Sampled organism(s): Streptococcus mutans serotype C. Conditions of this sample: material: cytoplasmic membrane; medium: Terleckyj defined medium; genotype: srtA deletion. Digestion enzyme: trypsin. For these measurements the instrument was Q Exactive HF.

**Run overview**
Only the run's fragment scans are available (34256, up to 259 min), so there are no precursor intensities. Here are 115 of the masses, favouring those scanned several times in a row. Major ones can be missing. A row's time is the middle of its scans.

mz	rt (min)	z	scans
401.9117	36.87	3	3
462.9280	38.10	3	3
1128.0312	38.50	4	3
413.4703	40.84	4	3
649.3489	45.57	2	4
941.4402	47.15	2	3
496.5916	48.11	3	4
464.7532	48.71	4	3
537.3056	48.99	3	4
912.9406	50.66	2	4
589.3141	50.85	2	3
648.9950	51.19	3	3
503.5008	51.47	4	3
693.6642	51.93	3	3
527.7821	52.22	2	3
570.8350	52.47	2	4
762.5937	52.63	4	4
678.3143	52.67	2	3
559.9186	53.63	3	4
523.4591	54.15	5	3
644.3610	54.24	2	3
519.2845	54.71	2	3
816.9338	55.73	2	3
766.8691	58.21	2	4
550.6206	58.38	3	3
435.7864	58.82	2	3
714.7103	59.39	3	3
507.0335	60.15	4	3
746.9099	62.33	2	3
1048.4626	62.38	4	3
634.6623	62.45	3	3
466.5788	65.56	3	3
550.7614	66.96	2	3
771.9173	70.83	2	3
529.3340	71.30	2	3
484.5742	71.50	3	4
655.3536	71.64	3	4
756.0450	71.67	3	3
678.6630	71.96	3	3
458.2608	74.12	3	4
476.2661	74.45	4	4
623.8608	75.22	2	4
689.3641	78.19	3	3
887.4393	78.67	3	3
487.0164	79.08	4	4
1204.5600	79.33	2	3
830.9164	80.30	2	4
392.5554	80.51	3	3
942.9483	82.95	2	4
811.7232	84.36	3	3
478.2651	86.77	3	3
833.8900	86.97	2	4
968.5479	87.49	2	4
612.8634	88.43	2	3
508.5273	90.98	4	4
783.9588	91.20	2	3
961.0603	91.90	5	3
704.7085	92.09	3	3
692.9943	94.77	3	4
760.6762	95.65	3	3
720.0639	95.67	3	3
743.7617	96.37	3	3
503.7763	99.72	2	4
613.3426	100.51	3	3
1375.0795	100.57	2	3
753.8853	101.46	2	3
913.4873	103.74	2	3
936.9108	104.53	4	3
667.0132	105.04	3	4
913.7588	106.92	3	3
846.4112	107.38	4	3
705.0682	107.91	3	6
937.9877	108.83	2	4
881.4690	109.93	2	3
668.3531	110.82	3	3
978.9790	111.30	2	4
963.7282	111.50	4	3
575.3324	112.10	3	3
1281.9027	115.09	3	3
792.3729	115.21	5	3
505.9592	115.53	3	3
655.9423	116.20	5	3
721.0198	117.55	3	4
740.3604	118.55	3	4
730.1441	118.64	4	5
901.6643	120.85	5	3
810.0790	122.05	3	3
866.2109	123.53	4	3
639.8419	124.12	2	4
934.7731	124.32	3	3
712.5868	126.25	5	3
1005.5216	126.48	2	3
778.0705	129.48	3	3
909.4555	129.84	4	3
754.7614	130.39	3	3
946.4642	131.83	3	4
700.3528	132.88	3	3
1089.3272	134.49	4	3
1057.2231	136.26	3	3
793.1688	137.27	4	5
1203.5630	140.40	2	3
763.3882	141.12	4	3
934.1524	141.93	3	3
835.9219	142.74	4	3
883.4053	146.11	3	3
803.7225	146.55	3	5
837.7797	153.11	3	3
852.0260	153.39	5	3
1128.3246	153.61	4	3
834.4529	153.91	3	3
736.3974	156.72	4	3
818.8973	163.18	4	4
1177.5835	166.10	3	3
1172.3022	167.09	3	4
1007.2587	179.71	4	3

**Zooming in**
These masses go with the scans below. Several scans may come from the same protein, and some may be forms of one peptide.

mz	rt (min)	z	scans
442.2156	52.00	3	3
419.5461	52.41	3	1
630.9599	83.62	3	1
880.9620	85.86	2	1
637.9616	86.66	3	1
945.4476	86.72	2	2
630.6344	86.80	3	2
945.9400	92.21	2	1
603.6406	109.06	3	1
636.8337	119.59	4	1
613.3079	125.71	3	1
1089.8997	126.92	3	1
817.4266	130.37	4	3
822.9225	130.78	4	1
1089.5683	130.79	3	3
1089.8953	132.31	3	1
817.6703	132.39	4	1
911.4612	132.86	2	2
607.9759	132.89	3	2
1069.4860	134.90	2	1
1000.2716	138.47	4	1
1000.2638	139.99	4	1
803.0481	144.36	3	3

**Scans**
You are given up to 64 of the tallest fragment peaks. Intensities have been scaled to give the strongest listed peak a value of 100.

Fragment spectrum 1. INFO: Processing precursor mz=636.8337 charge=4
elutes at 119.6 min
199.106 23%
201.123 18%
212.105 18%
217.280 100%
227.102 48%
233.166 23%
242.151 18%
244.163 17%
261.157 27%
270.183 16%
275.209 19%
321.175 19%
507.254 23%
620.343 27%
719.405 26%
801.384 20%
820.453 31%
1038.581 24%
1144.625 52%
Assigned peaks: int(PE-CO) = 199.106 | int(TV) = 201.123 | int(PE) = 227.102 | a2 = 233.166 | b2 = 261.157 | y3 = 321.175 | y4 = 507.254 | y5 = 620.343 | y6 = 719.405 | y7 = 820.453 | y10 = 1144.625
Leading candidate: FLNTLDNIGNAPEPNLTVLWSSK via the M+1 peak, 75%; or none of these, 25%
Source protein: Formate acetyltransferase (pfl, Q59934), if the peptide is right

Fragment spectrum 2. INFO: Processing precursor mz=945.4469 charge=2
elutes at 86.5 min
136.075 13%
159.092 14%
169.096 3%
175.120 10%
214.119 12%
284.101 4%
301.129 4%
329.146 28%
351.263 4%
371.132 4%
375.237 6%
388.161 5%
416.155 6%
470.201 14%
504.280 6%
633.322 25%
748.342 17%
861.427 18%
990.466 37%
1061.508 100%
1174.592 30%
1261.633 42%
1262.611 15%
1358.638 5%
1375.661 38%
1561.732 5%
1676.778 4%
Assigned peaks: imm W = 159.092 | y1 = 175.120 | b2 = 214.119 | int(WN) = 301.129 | b3 = 329.146 | y3 = 375.237 | int(WNS) = 388.161 | int(NDW) = 416.155 | y4 = 504.280 | y5 = 633.322 | y6 = 748.342 | y7 = 861.427 | y8 = 990.466 | y9 = 1061.508 | y10 = 1174.592 | y11 = 1261.633 | y12-NH3 = 1358.638 | y12 = 1375.661 | y13 = 1561.732 | y14 = 1676.778
Leading candidate: VNDWNSIAEIDEESIR, 99%
Source protein: Formate acetyltransferase (pfl, Q59934)

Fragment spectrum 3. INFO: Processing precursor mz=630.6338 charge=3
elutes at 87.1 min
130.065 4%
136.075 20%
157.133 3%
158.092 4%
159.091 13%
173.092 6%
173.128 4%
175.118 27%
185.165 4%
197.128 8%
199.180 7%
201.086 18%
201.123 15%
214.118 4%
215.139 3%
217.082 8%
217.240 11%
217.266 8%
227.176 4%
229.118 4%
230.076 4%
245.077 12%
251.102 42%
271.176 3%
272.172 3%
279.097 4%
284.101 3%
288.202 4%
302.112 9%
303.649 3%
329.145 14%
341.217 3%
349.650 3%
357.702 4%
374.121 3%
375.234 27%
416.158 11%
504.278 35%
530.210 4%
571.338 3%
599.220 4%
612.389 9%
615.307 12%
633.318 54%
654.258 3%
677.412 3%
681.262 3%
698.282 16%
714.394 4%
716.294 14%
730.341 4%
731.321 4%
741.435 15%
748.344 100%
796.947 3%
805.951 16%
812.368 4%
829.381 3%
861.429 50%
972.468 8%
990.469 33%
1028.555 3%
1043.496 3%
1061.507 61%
The same neutral mass as scan 2, in a different charge state. Recurring here: that scan's y1, y3, y4, y5, y6, y7, y8 and y9.
Assigned peaks: y1-NH3 = 158.092 | imm W = 159.091 | int(AE-CO) = 173.092 | int(SI-CO) = 173.128 | y1 = 175.118 | int(AE) = 201.086 | int(SI) = 201.123 | b2 = 214.118 | int(ES) = 217.082 | int(ID) = 229.118 | int(ND) = 230.076 | int(DE) = 245.077 | y2-NH3 = 271.176 | y2 = 288.202 | int(DW) = 302.112 | b3 = 329.145 | int(DEE) = 374.121 | y3 = 375.234 | int(NDW) = 416.158 | y4 = 504.278 | y5-H2O = 615.307 | y5 = 633.318 | b6-H2O = 698.282 | b6 = 716.294 | y6-H2O = 730.341 | y6-NH3 = 731.321 | y6 = 748.344 | b7 = 829.381 | y7 = 861.429 | y8-H2O = 972.468 | y8 = 990.469 | y9-H2O = 1043.496 | y9 = 1061.507
Leading candidate: VNDWNSIAEIDEESIR, 99%
Source protein: Formate acetyltransferase (pfl, Q59934)

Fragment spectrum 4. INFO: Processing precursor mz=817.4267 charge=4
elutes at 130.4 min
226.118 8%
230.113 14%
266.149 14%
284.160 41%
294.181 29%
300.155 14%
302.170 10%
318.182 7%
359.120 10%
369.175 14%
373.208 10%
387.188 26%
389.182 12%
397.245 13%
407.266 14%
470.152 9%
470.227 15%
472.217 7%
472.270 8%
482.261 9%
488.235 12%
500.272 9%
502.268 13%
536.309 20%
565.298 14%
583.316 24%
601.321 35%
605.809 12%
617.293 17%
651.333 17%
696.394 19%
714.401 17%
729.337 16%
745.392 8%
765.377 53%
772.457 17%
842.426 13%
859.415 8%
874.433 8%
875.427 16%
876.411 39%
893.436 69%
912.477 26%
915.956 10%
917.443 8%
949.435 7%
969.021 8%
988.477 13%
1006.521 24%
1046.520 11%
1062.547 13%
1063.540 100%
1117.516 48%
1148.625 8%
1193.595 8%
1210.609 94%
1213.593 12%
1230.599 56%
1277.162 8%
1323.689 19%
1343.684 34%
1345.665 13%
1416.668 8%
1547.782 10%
Assigned peaks: int(PAG) = 226.118 | b3-H2O = 284.160 | y2 = 294.181 | int(IAD) = 300.155 | b3 = 302.170 | int(IFG) = 318.182 | int(NDE) = 359.120 | int(TSIA) = 373.208 | int(SIAD) = 387.188 | int(PAGY) = 389.182 | b4-H2O = 397.245 | y3 = 407.266 | int(PAGYI) = 502.268 | y4 = 536.309 | b6-H2O = 583.316 | b6 = 601.321 | y10++ = 605.809 | int(PAGYID) = 617.293 | y5 = 651.333 | b7-H2O = 696.394 | b7 = 714.401 | y6 = 765.377 | b16-H2O++ = 842.426 | y7-H2O = 875.427 | y7-NH3 = 876.411 | y7 = 893.436 | b17++ = 915.956 | y8 = 1006.521 | y9-NH3 = 1046.520 | y9 = 1063.540 | y10-NH3 = 1193.595 | y10 = 1210.609 | y22++ = 1277.162 | y11 = 1323.689
Leading candidate: ITSIADIPAGYIDKENELIFGIQNDELFK, 99%
Source protein: Formate acetyltransferase (pfl, Q59934)

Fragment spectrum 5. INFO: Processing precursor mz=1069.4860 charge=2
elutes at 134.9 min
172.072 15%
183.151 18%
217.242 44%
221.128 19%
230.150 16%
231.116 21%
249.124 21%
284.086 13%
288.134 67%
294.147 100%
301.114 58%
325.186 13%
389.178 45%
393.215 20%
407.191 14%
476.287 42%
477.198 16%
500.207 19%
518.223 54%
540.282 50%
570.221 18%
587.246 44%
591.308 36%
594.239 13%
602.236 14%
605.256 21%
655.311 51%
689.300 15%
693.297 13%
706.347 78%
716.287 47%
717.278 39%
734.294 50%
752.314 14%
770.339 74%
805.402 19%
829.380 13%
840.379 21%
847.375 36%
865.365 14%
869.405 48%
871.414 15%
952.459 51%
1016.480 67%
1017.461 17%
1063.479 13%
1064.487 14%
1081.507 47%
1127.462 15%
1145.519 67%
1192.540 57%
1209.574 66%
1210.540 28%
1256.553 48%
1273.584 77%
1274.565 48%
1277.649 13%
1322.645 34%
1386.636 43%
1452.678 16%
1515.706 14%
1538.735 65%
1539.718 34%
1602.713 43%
Assigned peaks: int(TF-CO) = 221.128 | y2-CH4SO = 230.150 | int(TF) = 249.124 | b3-H2O = 288.134 | y2 = 294.147 | b4-H2O = 389.178 | y3 = 393.215 | b4 = 407.191 | y4-CH4SO = 476.287 | int(FVDD) = 477.198 | b5-H2O = 518.223 | y4 = 540.282 | y5-CH4SO = 591.308 | b6-H2O = 605.256 | y5 = 655.311 | b7-H2O = 734.294 | b7 = 752.314 | y6 = 770.339 | y7-CH4SO = 805.402 | b8-H2O = 847.375 | y7 = 869.405 | y8 = 1016.480 | y9 = 1145.519 | y10-CH4SO = 1209.574 | y10-NH3 = 1256.553 | y10 = 1273.584 | y11 = 1386.636 | y12 = 1515.706 | y13-CH4SO = 1538.735 | y13 = 1602.713
Leading candidate: GTFTESEIQEFVDDFVM[+15.9949]K, 99%
Source protein: Formate acetyltransferase (pfl, Q59934)

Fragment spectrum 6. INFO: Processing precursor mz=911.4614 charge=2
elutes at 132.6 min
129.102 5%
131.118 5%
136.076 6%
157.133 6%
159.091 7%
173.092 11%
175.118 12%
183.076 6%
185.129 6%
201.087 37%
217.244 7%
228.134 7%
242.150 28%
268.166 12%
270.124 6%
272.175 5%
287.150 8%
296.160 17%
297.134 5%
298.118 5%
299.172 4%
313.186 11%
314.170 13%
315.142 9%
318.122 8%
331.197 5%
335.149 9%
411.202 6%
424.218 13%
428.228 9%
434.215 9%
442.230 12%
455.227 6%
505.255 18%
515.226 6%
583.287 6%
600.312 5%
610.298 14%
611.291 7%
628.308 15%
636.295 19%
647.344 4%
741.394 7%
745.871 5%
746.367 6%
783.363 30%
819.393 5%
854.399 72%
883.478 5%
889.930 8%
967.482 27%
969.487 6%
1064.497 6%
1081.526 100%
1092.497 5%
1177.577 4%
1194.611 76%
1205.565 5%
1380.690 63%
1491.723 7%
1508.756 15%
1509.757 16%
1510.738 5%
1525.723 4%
Assigned peaks: int(AI-CO) = 157.133 | imm W = 159.091 | a2 = 173.092 | y1 = 175.118 | b2-H2O = 183.076 | int(AI) = 185.129 | b2 = 201.087 | int(IN) = 228.134 | int(IQ) = 242.150 | int(QW-CO) = 287.150 | b3-H2O = 296.160 | int(NIA) = 299.172 | int(AIQ) = 313.186 | b3 = 314.170 | int(QW) = 315.142 | y2-NH3 = 318.122 | y2 = 335.149 | b4-H2O = 424.218 | int(IQW) = 428.228 | y3 = 434.215 | b4 = 442.230 | y4 = 505.255 | a5 = 600.312 | b5-H2O = 610.298 | b5 = 628.308 | y5 = 636.295 | b6 = 741.394 | y12-NH3++ = 746.367 | y6 = 783.363 | y7 = 854.399 | y8 = 967.482 | y9-NH3 = 1064.497 | y9 = 1081.526 | y10-NH3 = 1177.577 | y10 = 1194.611 | y11 = 1380.690 | y12-NH3 = 1491.723 | y12 = 1508.756 | y12 M+1 = 1509.757
Leading candidate: EAIQWINIAFMAVC[+57.0215]R, 99%
Source protein: Formate acetyltransferase (pfl, Q59934)

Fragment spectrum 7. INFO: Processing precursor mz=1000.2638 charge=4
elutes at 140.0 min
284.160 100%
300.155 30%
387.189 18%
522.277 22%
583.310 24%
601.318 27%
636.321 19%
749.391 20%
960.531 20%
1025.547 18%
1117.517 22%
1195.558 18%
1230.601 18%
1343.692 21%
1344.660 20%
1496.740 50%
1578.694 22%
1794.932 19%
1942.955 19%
Assigned peaks: b3-H2O = 284.160 | int(IAD) = 300.155 | int(SIAD) = 387.189 | y4 = 522.277 | b6-H2O = 583.310 | b6 = 601.318 | y5 = 636.321 | y6 = 749.391 | y12 = 1496.740 | y15 = 1794.932 | y34++ = 1942.955
Leading candidate: ITSIADIPAGYIDKENELIFGIQN[+0.9840]DELFKLNFMPK, 15%; or ITSIADIPAGYIDKENELIFGIQNDELFKLN[+0.9840]FMPK, 10%; or none of these, 75%
Same sequence; the site is what is uncertain.
Source protein: Formate acetyltransferase (pfl, Q59934), if the peptide is right

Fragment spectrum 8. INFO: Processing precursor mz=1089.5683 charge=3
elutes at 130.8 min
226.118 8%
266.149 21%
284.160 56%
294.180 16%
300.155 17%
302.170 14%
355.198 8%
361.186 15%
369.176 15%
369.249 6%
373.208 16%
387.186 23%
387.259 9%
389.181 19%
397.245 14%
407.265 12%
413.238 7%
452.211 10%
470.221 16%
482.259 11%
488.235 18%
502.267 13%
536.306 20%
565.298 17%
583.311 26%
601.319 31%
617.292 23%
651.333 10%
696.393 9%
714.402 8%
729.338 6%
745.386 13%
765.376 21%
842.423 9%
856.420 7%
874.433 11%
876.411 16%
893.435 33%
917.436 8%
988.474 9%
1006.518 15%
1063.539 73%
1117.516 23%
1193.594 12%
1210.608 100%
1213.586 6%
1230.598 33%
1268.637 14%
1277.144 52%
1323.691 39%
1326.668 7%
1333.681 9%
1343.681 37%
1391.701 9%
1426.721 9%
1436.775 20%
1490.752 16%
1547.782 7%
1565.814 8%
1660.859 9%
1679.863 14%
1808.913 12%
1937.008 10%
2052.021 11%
The same neutral mass as scan 4, at another charge and at about the same time. The peaks in common include scan 4's y5, y6, y7, y8, y9, y10, y11 and y22++.
Assigned peaks: int(PAG) = 226.118 | b3-H2O = 284.160 | y2 = 294.180 | int(IAD) = 300.155 | b3 = 302.170 | int(TSIA) = 373.208 | int(SIAD) = 387.186 | int(PAGY) = 389.181 | b4-H2O = 397.245 | y3 = 407.265 | int(IADI) = 413.238 | int(PAGYI) = 502.267 | y4 = 536.306 | b6-H2O = 583.311 | b6 = 601.319 | int(PAGYID) = 617.292 | y5 = 651.333 | b7-H2O = 696.393 | b7 = 714.402 | y6 = 765.376 | b16-H2O++ = 842.423 | y7-NH3 = 876.411 | y7 = 893.435 | y8 = 1006.518 | y9 = 1063.539 | y10 = 1210.608 | y22-NH3++ = 1268.637 | y22++ = 1277.144 | y11 = 1323.691 | y23++ = 1333.681 | y25++ = 1426.721 | y12 = 1436.775 | y13 = 1565.814 | y14 = 1679.863 | y15 = 1808.913 | y16 = 1937.008 | y17 = 2052.021
Leading candidate: ITSIADIPAGYIDKENELIFGIQNDELFK, 99%
Source protein: Formate acetyltransferase (pfl, Q59934)

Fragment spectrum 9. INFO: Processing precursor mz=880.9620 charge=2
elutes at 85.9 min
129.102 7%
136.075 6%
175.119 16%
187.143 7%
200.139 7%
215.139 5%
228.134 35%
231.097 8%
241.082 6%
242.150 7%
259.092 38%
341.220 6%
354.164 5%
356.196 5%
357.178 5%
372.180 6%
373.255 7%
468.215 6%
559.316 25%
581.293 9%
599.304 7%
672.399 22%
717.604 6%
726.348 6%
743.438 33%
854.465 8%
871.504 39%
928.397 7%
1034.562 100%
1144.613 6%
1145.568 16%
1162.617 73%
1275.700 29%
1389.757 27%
Assigned peaks: imm Y = 136.075 | y1 = 175.119 | int(IN-CO) = 200.139 | int(IN) = 228.134 | a2 = 231.097 | b2-H2O = 241.082 | int(LQ) = 242.150 | b2 = 259.092 | int(INL) = 341.220 | b3-H2O = 354.164 | int(EIN) = 357.178 | b3 = 372.180 | y3 = 373.255 | b4-H2O = 468.215 | y5 = 559.316 | b5-H2O = 581.293 | b5 = 599.304 | y6 = 672.399 | y7 = 743.438 | y8-NH3 = 854.465 | y8 = 871.504 | y9 = 1034.562 | y10-H2O = 1144.613 | y10 = 1162.617 | y11 = 1275.700 | y12 = 1389.757
Leading candidate: EEINLQYQALGEVVR, 99%
Source protein: Formate acetyltransferase (pfl, Q59934)

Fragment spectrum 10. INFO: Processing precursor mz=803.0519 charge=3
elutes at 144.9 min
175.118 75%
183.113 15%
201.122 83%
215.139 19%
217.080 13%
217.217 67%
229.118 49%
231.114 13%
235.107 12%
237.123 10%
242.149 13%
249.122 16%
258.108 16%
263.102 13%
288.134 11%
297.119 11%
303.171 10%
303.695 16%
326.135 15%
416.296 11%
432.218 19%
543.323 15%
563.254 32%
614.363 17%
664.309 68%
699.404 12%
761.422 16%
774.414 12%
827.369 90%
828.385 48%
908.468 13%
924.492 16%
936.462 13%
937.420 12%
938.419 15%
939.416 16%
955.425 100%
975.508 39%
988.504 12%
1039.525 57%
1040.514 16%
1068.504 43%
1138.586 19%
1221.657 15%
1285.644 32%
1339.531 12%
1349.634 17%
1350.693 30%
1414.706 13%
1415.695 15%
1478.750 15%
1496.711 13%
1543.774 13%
Against scan 5, this peptide measures about 269.18 Da heavier. Shifted by that mass: scan 5's y5 to 924.492 (y7 here), y6 to 1039.525 (y8 here), y7 to 1138.586 (y9 here), y8 to 1285.644 (y10 here), y9 to 1414.706 (y11 here).
Assigned peaks: y1 = 175.118 | b3-H2O = 288.134 | y3 = 416.296 | y7 = 924.492 | y15++ = 936.462 | y8 = 1039.525 | y9 = 1138.586 | y10-CH4SO = 1221.657 | y10 = 1285.644 | y11-CH4SO = 1350.693 | y11 = 1414.706 | y12-CH4SO = 1478.750
Leading candidate: GTFTESEIQEFVDDFVM[+15.9949]KLR, 90%
Source protein: Formate acetyltransferase (pfl, Q59934)
Looks chimeric with: EVDFFSIGTNDLIQYTMAADR, 3+, precursor 802.71. Ions: b2 = 229.118 | y4 = 432.218 | y5 = 563.254 | y6 = 664.309 | y7 = 827.369 | y8 = 955.425 | y9 = 1068.504

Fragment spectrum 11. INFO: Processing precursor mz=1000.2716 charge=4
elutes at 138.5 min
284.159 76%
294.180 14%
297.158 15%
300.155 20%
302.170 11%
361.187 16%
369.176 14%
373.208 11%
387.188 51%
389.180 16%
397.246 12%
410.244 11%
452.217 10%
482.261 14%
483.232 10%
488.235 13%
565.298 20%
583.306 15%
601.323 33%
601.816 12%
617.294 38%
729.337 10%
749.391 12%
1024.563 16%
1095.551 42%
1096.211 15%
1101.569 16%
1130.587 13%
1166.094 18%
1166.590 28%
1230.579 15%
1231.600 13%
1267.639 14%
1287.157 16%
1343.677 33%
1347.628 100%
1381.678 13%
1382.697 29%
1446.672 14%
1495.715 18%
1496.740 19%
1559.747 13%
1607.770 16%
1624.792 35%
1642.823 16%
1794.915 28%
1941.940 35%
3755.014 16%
Assigned peaks: b3-H2O = 284.159 | int(IAD) = 300.155 | b3 = 302.170 | int(TSIA) = 373.208 | int(SIAD) = 387.188 | int(PAGY) = 389.180 | b4-H2O = 397.246 | b6-H2O = 583.306 | b6 = 601.323 | int(PAGYID) = 617.294 | y6 = 749.391 | y8 = 1024.563 | y28+++ = 1095.551 | y12 = 1496.740 | y13-NH3 = 1607.770 | y13 = 1624.792 | y28++ = 1642.823 | y15 = 1794.915 | y16 = 1941.940
Leading candidate: ITSIADIPAGYIDKENELIFGIQN[+0.9840]DELFKLNFMPK, 45%; or none of these, 55%
Source protein: Formate acetyltransferase (pfl, Q59934), if the peptide is right

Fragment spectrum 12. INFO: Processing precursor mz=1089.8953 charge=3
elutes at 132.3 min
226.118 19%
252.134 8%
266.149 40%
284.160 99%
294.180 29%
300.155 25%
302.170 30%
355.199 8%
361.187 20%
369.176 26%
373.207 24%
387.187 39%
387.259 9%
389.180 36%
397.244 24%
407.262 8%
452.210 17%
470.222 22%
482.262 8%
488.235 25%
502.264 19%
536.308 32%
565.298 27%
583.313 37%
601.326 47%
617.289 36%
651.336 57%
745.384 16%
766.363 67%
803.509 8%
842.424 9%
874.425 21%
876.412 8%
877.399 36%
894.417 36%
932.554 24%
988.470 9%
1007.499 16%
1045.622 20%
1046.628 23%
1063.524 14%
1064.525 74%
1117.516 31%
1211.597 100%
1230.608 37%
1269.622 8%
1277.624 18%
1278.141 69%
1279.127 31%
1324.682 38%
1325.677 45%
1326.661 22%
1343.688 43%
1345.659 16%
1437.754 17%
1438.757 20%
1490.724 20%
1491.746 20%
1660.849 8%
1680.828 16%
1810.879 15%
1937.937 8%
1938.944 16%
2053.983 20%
Against scan 8, the neutral mass is about 0.98 Da heavier. The peaks in common include scan 8's b3, b6, y2, y3, y4 and y5. Shifted by that mass: that scan's y6 to 766.363, y7 to 894.417, y8 to 1007.499, y9 to 1064.525, y10 to 1211.597.
Assigned peaks: int(PAG) = 226.118 | b3-H2O = 284.160 | y2 = 294.180 | int(IAD) = 300.155 | b3 = 302.170 | int(TSIA) = 373.207 | int(SIAD) = 387.187 | int(PAGY) = 389.180 | b4-H2O = 397.244 | y3 = 407.262 | int(PAGYI) = 502.264 | y4 = 536.308 | b6-H2O = 583.313 | b6 = 601.326 | int(PAGYID) = 617.289 | y5 = 651.336 | y6 = 766.363 | b16-H2O++ = 842.424 | y7-H2O = 876.412 | y7-NH3 = 877.399 | y7 = 894.417 | y8 = 1007.499 | y9 = 1064.525 | y10 = 1211.597 | y22++ = 1277.624 | y11 = 1324.682 | y23-NH3++ = 1325.677 | y12 = 1437.754 | y12 M+1 = 1438.757 | y14 = 1680.828
Leading candidate: ITSIADIPAGYIDKENELIFGIQN[+0.9840]DELFK, 98%
Source protein: Formate acetyltransferase (pfl, Q59934)

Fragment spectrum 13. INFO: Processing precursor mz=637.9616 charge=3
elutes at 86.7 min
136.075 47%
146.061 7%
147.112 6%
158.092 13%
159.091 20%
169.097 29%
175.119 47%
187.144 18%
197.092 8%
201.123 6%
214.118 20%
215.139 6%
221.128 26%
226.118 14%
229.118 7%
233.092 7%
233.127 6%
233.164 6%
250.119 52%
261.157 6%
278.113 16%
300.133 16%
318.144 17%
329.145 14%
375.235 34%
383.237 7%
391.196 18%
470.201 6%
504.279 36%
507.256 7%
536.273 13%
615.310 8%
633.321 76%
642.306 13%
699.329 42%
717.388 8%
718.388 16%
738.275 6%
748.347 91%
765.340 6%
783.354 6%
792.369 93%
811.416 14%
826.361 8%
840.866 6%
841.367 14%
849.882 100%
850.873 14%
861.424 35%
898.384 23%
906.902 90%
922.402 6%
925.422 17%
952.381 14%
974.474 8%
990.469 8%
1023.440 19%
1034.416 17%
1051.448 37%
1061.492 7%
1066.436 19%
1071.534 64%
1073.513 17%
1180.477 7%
Assigned peaks: -
Leading candidate: no confident match

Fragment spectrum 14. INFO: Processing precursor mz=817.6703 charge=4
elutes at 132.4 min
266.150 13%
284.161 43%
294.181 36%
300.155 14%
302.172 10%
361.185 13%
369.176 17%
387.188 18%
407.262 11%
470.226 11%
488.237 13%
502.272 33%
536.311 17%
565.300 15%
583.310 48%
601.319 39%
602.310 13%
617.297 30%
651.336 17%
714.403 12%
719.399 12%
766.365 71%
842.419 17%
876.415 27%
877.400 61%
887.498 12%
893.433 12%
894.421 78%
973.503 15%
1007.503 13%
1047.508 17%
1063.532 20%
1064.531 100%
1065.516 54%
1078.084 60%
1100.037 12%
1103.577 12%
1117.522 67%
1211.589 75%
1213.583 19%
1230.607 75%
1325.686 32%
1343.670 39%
Same neutral mass as scan 12, at another charge and at about the same time. Recurring here: that scan's y3, y4, y5, y6, y7, y8, y9 and y10.
Assigned peaks: b3-H2O = 284.161 | y2 = 294.181 | int(IAD) = 300.155 | b3 = 302.172 | int(SIAD) = 387.188 | y3 = 407.262 | y4 = 536.311 | b6-H2O = 583.310 | b6 = 601.319 | int(PAGYID) = 617.297 | y5 = 651.336 | b7 = 714.403 | y12++ = 719.399 | y6 = 766.365 | b16-H2O++ = 842.419 | y7-H2O = 876.415 | y7-NH3 = 877.400 | y7 = 894.421 | y8 = 1007.503 | y9-NH3 = 1047.508 | y9 = 1064.531 | y10 = 1211.589 | y23-NH3++ = 1325.686
Leading candidate: ITSIADIPAGYIDKENELIFGIQN[+0.9840]DELFK, 90%
Source protein: Formate acetyltransferase (pfl, Q59934)

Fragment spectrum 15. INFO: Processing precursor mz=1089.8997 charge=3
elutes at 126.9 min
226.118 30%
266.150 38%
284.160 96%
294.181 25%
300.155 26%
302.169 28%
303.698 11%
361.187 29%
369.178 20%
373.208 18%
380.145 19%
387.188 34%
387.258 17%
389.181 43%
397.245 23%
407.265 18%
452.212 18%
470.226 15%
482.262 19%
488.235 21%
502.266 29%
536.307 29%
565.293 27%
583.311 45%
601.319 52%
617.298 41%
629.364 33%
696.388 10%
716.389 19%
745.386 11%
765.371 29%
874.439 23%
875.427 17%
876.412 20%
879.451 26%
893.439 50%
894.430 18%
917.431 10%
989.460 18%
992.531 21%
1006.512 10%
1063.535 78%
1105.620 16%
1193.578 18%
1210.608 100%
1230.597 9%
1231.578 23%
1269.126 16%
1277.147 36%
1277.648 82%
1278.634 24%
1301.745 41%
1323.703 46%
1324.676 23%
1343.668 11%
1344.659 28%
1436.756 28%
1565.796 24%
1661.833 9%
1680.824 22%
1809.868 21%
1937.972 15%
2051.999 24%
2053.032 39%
The same precursor as scan 12, but 5 min earlier. A modification may sit on another residue here, which would move the fragments between the two sites. Recurring here: scan 12's b3, b6, y2, y3, y4, y14 and y22++.
Assigned peaks: int(PAG) = 226.118 | b3-H2O = 284.160 | y2 = 294.181 | int(IAD) = 300.155 | b3 = 302.169 | int(TSIA) = 373.208 | int(SIAD) = 387.188 | int(PAGY) = 389.181 | b4-H2O = 397.245 | y3 = 407.265 | int(PAGYI) = 502.266 | y4 = 536.307 | b6-H2O = 583.311 | b6 = 601.319 | b7-H2O = 696.388 | y6 = 765.371 | y7-H2O = 875.427 | y7-NH3 = 876.412 | y7 = 893.439 | y8 = 1006.512 | y9 = 1063.535 | y20++ = 1193.578 | y10 = 1210.608 | y22-NH3++ = 1269.126 | y22++ = 1277.648 | y11 = 1323.703 | y12 = 1436.756 | y13 = 1565.796 | y14 = 1680.824 | y15 = 1809.868 | y16 = 1937.972 | y17 = 2053.032
Leading candidate: ITSIADIPAGYIDKEN[+0.9840]ELIFGIQNDELFK, 50%; or ITSIADIPAGYIDKENELIFGIQNDELFK via the M+1 peak, 45%
Deamidation and a 13C precursor both add about 1 Da.
Source protein: Formate acetyltransferase (pfl, Q59934)

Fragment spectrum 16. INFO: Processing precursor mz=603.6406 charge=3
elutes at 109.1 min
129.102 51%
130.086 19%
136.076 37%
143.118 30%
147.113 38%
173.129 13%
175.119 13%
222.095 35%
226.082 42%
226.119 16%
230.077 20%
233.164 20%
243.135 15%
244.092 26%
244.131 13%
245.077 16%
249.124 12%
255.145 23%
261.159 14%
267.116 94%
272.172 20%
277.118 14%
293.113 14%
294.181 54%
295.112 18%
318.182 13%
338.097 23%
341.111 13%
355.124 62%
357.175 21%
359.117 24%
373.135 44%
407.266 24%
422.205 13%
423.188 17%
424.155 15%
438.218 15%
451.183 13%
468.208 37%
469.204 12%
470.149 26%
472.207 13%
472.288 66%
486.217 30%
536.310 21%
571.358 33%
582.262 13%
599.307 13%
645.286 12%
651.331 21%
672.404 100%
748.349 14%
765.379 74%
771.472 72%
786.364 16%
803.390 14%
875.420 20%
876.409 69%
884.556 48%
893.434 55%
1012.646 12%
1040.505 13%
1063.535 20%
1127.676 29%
Against scan 4, the neutral mass is about 1457.78 Da lighter. The peaks in common include scan 4's y2, y3, y4, y5, y6, y7 and y9.
Assigned peaks: y1-H2O = 129.102 | y1-NH3 = 130.086 | y1 = 147.113 | b2-H2O = 226.082 | int(ND) = 230.077 | int(IF-CO) = 233.164 | int(EL) = 243.135 | b2 = 244.092 | int(DE) = 245.077 | int(IF) = 261.159 | y2 = 294.181 | int(IFG) = 318.182 | int(NDE-H2O) = 341.111 | b3-H2O = 355.124 | int(NEL) = 357.175 | int(NDE) = 359.117 | b3 = 373.135 | y3 = 407.266 | y7-H2O++ = 438.218 | b4-H2O = 468.208 | int(NDEL) = 472.207 | b4 = 486.217 | y4 = 536.310 | b5 = 599.307 | y5 = 651.331 | y6-NH3 = 748.349 | y6 = 765.379 | b7-NH3 = 786.364 | b7 = 803.390 | y7-H2O = 875.420 | y7-NH3 = 876.409 | y7 = 893.434 | y9 = 1063.535
Leading candidate: ENELIFGIQNDELFK, 99%
Source protein: Formate acetyltransferase (pfl, Q59934)
Looks chimeric with: MYEFLDKLVTVSLPR, 3+, precursor 604.33. Ions: y1 = 175.119 | y2 = 272.172 | b2 = 295.112 | b3 = 424.155 | y4 = 472.288 | y5 = 571.358 | y6 = 672.404 | y7 = 771.472 | y8 = 884.556 | y9 = 1012.646 | b8 = 1040.505 | y10 = 1127.676

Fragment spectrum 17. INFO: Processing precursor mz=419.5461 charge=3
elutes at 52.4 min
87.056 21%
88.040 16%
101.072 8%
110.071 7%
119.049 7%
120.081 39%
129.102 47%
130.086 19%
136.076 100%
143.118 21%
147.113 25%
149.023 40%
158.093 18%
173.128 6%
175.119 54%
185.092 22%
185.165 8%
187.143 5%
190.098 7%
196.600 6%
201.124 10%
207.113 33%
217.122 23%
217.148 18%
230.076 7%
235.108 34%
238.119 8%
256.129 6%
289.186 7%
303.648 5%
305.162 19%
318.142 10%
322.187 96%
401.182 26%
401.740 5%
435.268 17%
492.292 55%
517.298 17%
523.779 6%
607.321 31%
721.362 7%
Assigned peaks: imm N = 87.056 | imm D = 88.040 | imm F = 120.081 | imm Y = 136.076 | y1-NH3 = 158.093 | int(TV-CO) = 173.128 | y1 = 175.119 | int(TV) = 201.124 | a2 = 207.113 | int(ND) = 230.076 | b2 = 235.108 | y2-NH3 = 305.162 | b3-H2O = 318.142 | y2 = 322.187 | y3 = 435.268 | y4 = 492.292 | y5 = 607.321 | y6 = 721.362
Leading candidate: YATTVNDGIFR, 99%
Source protein: Formate acetyltransferase (pfl, Q59934)

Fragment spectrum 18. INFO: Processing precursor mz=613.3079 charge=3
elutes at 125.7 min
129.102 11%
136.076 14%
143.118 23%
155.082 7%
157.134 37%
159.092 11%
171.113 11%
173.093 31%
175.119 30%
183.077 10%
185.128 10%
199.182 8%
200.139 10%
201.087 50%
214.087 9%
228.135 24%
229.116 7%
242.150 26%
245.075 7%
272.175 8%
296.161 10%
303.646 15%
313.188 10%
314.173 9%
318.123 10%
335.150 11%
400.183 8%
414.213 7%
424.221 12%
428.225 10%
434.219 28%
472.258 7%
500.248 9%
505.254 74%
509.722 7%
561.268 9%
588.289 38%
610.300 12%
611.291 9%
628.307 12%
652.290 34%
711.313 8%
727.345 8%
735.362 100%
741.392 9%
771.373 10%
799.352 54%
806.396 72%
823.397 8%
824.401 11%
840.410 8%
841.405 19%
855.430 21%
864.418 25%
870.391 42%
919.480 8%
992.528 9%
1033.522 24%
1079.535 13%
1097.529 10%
Compared with scan 6, the neutral mass is about 15.99 Da heavier. The peaks in common include scan 6's b2, b3, b5, b6, y1, y2, y3 and y4. Shifted by that mass: that scan's y5 to 652.290, y6 to 799.352, y7 to 870.391, y9 to 1097.529.
Assigned peaks: int(AV-CO) = 143.118 | int(AI-CO) = 157.134 | imm W = 159.092 | int(AV) = 171.113 | a2 = 173.093 | y1 = 175.119 | b2-H2O = 183.077 | int(AI) = 185.128 | int(IN-CO) = 200.139 | b2 = 201.087 | int(IN) = 228.135 | int(IQ) = 242.150 | b3-H2O = 296.161 | int(AIQ) = 313.188 | b3 = 314.173 | y2-NH3 = 318.123 | y2 = 335.150 | y6++ = 400.183 | int(WIN) = 414.213 | b4-H2O = 424.221 | y3 = 434.219 | y4 = 505.254 | y5-CH4SO = 588.289 | b5-H2O = 610.300 | b5 = 628.307 | y5 = 652.290 | y6-CH4SO = 735.362 | b6 = 741.392 | y6 = 799.352 | y7-CH4SO = 806.396 | b7 = 855.430 | y7 = 870.391 | y8-CH4SO = 919.480 | y9-CH4SO = 1033.522 | y9 = 1097.529
Leading candidate: EAIQWINIAFM[+15.9949]AVC[+57.0215]R, 99%
Source protein: Formate acetyltransferase (pfl, Q59934)

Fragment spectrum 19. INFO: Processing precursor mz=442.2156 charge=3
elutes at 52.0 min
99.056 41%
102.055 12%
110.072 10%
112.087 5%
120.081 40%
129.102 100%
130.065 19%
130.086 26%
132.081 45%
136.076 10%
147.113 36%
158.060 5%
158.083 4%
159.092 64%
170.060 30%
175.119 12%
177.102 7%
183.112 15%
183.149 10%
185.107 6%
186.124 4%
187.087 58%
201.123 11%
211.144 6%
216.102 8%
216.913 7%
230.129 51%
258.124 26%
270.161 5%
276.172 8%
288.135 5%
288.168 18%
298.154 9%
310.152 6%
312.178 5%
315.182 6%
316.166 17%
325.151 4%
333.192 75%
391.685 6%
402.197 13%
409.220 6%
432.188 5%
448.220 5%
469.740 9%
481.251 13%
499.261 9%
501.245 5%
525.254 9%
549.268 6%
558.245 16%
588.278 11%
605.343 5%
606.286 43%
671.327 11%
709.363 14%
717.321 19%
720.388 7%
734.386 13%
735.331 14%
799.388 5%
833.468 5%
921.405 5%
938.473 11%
Assigned peaks: imm E = 102.055 | imm F = 120.081 | y1-H2O = 129.102 | y1-NH3 = 130.086 | y1 = 147.113 | imm W = 159.092 | int(KG) = 186.124 | y3-NH3++ = 216.102 | a2 = 230.129 | b2 = 258.124 | int(FK) = 276.172 | y2-H2O = 315.182 | y2-NH3 = 316.166 | y2 = 333.192 | int(KGTD) = 402.197 | y3 = 448.220 | y8++ = 469.740 | y9-H2O++ = 525.254 | y4 = 549.268 | y5-H2O = 588.278 | y5 = 606.286 | y6 = 734.386 | y8 = 938.473
Leading candidate: AWEGFKGTDWK, 99%
Source protein: Formate acetyltransferase (pfl, Q59934)

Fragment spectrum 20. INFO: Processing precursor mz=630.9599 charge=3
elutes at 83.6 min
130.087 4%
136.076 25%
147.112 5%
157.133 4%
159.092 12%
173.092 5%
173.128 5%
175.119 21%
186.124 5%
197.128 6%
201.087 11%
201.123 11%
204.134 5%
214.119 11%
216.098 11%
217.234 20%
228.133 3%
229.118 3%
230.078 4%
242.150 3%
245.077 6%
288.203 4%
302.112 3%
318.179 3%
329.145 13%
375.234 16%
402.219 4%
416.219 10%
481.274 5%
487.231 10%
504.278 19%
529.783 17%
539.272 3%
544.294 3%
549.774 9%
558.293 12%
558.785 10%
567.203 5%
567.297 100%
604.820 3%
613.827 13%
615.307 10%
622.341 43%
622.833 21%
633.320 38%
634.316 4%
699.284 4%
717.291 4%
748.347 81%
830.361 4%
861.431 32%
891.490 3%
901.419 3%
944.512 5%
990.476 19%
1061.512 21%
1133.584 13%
Relative to scan 3, this peptide measures about 0.98 Da heavier. Shared peaks include that scan's y2, y3, y4, y5, y6, y7, y8 and y9. Shifted by that mass: that scan's b7 to 830.361.
Assigned peaks: imm W = 159.092 | int(AE-CO) = 173.092 | int(SI-CO) = 173.128 | y1 = 175.119 | a2 = 186.124 | int(AE) = 201.087 | int(SI) = 201.123 | b2 = 214.119 | int(ID) = 229.118 | int(ND) = 230.078 | int(DE) = 245.077 | y2 = 288.203 | int(DW) = 302.112 | b3 = 329.145 | y3 = 375.234 | y8-NH3++ = 487.231 | y4 = 504.278 | y5-H2O = 615.307 | y5 = 633.320 | b6 = 717.291 | y6 = 748.347 | b7 = 830.361 | y7 = 861.431 | y8 = 990.476 | y9 = 1061.512
Leading candidate: VNDWN[+0.9840]SIAEIDEESIR, 95%
Source protein: Formate acetyltransferase (pfl, Q59934)

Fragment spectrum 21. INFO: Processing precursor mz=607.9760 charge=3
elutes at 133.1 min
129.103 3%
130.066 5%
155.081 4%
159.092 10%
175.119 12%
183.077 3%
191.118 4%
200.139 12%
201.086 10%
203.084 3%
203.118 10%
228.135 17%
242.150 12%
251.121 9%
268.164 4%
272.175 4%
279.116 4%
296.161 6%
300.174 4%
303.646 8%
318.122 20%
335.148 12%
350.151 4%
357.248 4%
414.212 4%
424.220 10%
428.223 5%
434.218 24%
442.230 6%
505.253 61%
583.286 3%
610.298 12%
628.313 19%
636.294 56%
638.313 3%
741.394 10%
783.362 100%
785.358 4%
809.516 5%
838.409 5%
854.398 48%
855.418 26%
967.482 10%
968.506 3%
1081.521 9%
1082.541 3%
The same neutral mass as scan 6, at another charge. The peaks in common include that scan's y2, y3, y4, y5, y6, y7, y8 and y9.
Assigned peaks: imm W = 159.092 | y1 = 175.119 | b2-H2O = 183.077 | int(IN-CO) = 200.139 | b2 = 201.086 | int(MA) = 203.084 | int(IN) = 228.135 | int(IQ) = 242.150 | int(FM-CO) = 251.121 | int(FM) = 279.116 | b3-H2O = 296.161 | y2-NH3 = 318.122 | y2 = 335.148 | int(AFM) = 350.151 | int(WIN) = 414.212 | b4-H2O = 424.220 | y3 = 434.218 | b4 = 442.230 | y4 = 505.253 | b5-H2O = 610.298 | b5 = 628.313 | y5 = 636.294 | b6 = 741.394 | y6 = 783.362 | b7-NH3 = 838.409 | y7 = 854.398 | y8 = 967.482 | b8 = 968.506 | y9 = 1081.521
Leading candidate: EAIQWINIAFMAVC[+57.0215]R, 99%
Source protein: Formate acetyltransferase (pfl, Q59934)

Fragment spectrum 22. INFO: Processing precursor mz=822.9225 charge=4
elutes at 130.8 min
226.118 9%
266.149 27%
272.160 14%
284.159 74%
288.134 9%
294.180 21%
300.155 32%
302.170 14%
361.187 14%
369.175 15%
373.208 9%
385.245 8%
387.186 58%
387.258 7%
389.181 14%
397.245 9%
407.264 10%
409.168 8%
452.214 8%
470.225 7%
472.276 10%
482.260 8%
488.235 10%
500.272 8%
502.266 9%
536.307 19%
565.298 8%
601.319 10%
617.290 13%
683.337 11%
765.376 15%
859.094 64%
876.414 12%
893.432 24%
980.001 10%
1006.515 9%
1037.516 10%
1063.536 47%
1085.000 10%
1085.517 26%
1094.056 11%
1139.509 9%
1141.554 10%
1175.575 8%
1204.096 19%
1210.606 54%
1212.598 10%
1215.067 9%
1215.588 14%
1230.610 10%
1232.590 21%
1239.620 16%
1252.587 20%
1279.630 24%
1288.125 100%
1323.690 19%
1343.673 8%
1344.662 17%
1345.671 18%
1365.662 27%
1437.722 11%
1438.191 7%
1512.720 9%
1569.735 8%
Relative to scan 8, this peptide measures about 21.98 Da heavier. Shared peaks include scan 8's y3, y4, y6, y7, y8, y9, y10 and y11. Moved by the same mass, divided by the ion's charge: scan 8's y22++ to 1288.125, y23++ to 1344.662, y25++ to 1437.722.
Assigned peaks: int(PAG) = 226.118 | int(SIA) = 272.160 | b3-H2O = 284.159 | y2 = 294.180 | int(IAD) = 300.155 | b3 = 302.170 | int(TSIA) = 373.208 | int(SIAD) = 387.186 | int(PAGY) = 389.181 | b4-H2O = 397.245 | y3 = 407.264 | int(PAGYI) = 502.266 | y4 = 536.307 | b6 = 601.319 | int(PAGYID) = 617.290 | y6 = 765.376 | y22+++ = 859.094 | y7-NH3 = 876.414 | y7 = 893.432 | y16++ = 980.001 | y8 = 1006.515 | y17++ = 1037.516 | y9 = 1063.536 | y18-NH3++ = 1085.517 | y18++ = 1094.056 | y19++ = 1175.575 | y20++ = 1204.096 | y10 = 1210.606 | y21-H2O++ = 1230.610 | y21++ = 1239.620 | y22-NH3++ = 1279.630 | y22++ = 1288.125 | y11 = 1323.690 | y23++ = 1344.662 | y25++ = 1437.722
Leading candidate: ITSIADIPAGYIDKENELIFGIQNDELFK, carrying a sodium ion in place of a proton (+21.982 Da) at an undetermined site, 90%
Source protein: Formate acetyltransferase (pfl, Q59934)

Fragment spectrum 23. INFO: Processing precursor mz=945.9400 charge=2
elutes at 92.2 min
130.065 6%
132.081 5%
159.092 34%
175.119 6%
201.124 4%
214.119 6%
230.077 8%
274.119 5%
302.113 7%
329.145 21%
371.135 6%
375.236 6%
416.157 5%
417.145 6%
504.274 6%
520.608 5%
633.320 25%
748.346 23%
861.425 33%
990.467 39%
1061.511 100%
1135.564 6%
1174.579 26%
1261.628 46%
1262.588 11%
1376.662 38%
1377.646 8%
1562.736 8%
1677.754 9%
Same neutral mass as scan 20, at another charge, but 9 min later. Recurring here: scan 20's y1, y3, y4, y5, y6, y7, y8 and y9.
Assigned peaks: imm W = 159.092 | y1 = 175.119 | int(SI) = 201.124 | b2 = 214.119 | int(ND) = 230.077 | int(DW-CO) = 274.119 | int(DW) = 302.113 | b3 = 329.145 | y3 = 375.236 | int(NDW) = 416.157 | y4 = 504.274 | y5 = 633.320 | y6 = 748.346 | y7 = 861.425 | y8 = 990.467 | y9 = 1061.511 | y10 = 1174.579 | y11 = 1261.628 | y12 = 1376.662 | y13 = 1562.736 | y14 = 1677.754
Leading candidate: VNDWN[+0.9840]SIAEIDEESIR, 99%
Source protein: Formate acetyltransferase (pfl, Q59934)

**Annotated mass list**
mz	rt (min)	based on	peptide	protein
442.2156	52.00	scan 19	AWEGFKGTDWK	pfl
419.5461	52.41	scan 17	YATTVNDGIFR	pfl
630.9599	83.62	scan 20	VNDWN[+0.9840]SIAEIDEESIR	pfl
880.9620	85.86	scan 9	EEINLQYQALGEVVR	pfl
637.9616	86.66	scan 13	unknown	-
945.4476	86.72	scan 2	VNDWNSIAEIDEESIR	pfl
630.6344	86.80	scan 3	VNDWNSIAEIDEESIR	pfl
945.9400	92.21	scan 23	VNDWN[+0.9840]SIAEIDEESIR	pfl
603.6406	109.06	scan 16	ENELIFGIQNDELFK	pfl
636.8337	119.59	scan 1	FLNTLDNIGNAPEPNLTVLWSSK via the M+1 peak (uncertain)	pfl, if the peptide is right
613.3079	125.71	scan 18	EAIQWINIAFM[+15.9949]AVC[+57.0215]R	pfl
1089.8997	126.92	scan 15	ITSIADIPAGYIDKEN[+0.9840]ELIFGIQNDELFK (uncertain)	pfl
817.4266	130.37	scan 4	ITSIADIPAGYIDKENELIFGIQNDELFK	pfl
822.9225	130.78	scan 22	ITSIADIPAGYIDKENELIFGIQNDELFK with a sodium ion in place of a proton (+21.982 Da); the site is not settled	pfl
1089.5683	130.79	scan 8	ITSIADIPAGYIDKENELIFGIQNDELFK	pfl
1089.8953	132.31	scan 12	ITSIADIPAGYIDKENELIFGIQN[+0.9840]DELFK	pfl
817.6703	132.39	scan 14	ITSIADIPAGYIDKENELIFGIQN[+0.9840]DELFK	pfl
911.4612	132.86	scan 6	EAIQWINIAFMAVC[+57.0215]R	pfl
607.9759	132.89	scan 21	EAIQWINIAFMAVC[+57.0215]R	pfl
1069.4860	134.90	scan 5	GTFTESEIQEFVDDFVM[+15.9949]K	pfl
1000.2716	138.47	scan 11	ITSIADIPAGYIDKENELIFGIQN[+0.9840]DELFKLNFMPK (only a guess)	pfl, if the peptide is right
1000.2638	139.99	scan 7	ITSIADIPAGYIDKENELIFGIQN[+0.9840]DELFKLNFMPK (only a guess)	pfl, if the peptide is right
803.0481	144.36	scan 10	GTFTESEIQEFVDDFVM[+15.9949]KLR	pfl

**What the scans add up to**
- Scans 2, 3, 4, 5, 6, 8, 9, 10, 12, 14, 15, 16, 17, 18, 19, 20, 21, 22 and 23: 9 peptides of Formate acetyltransferase (pfl, Q59934). These scans cover residues 14-24, 79-107, 141-151, 198-213, 216-230, 248-262 and 289-308 of its 775 residues. Scans 1, 7 and 11 may belong here too.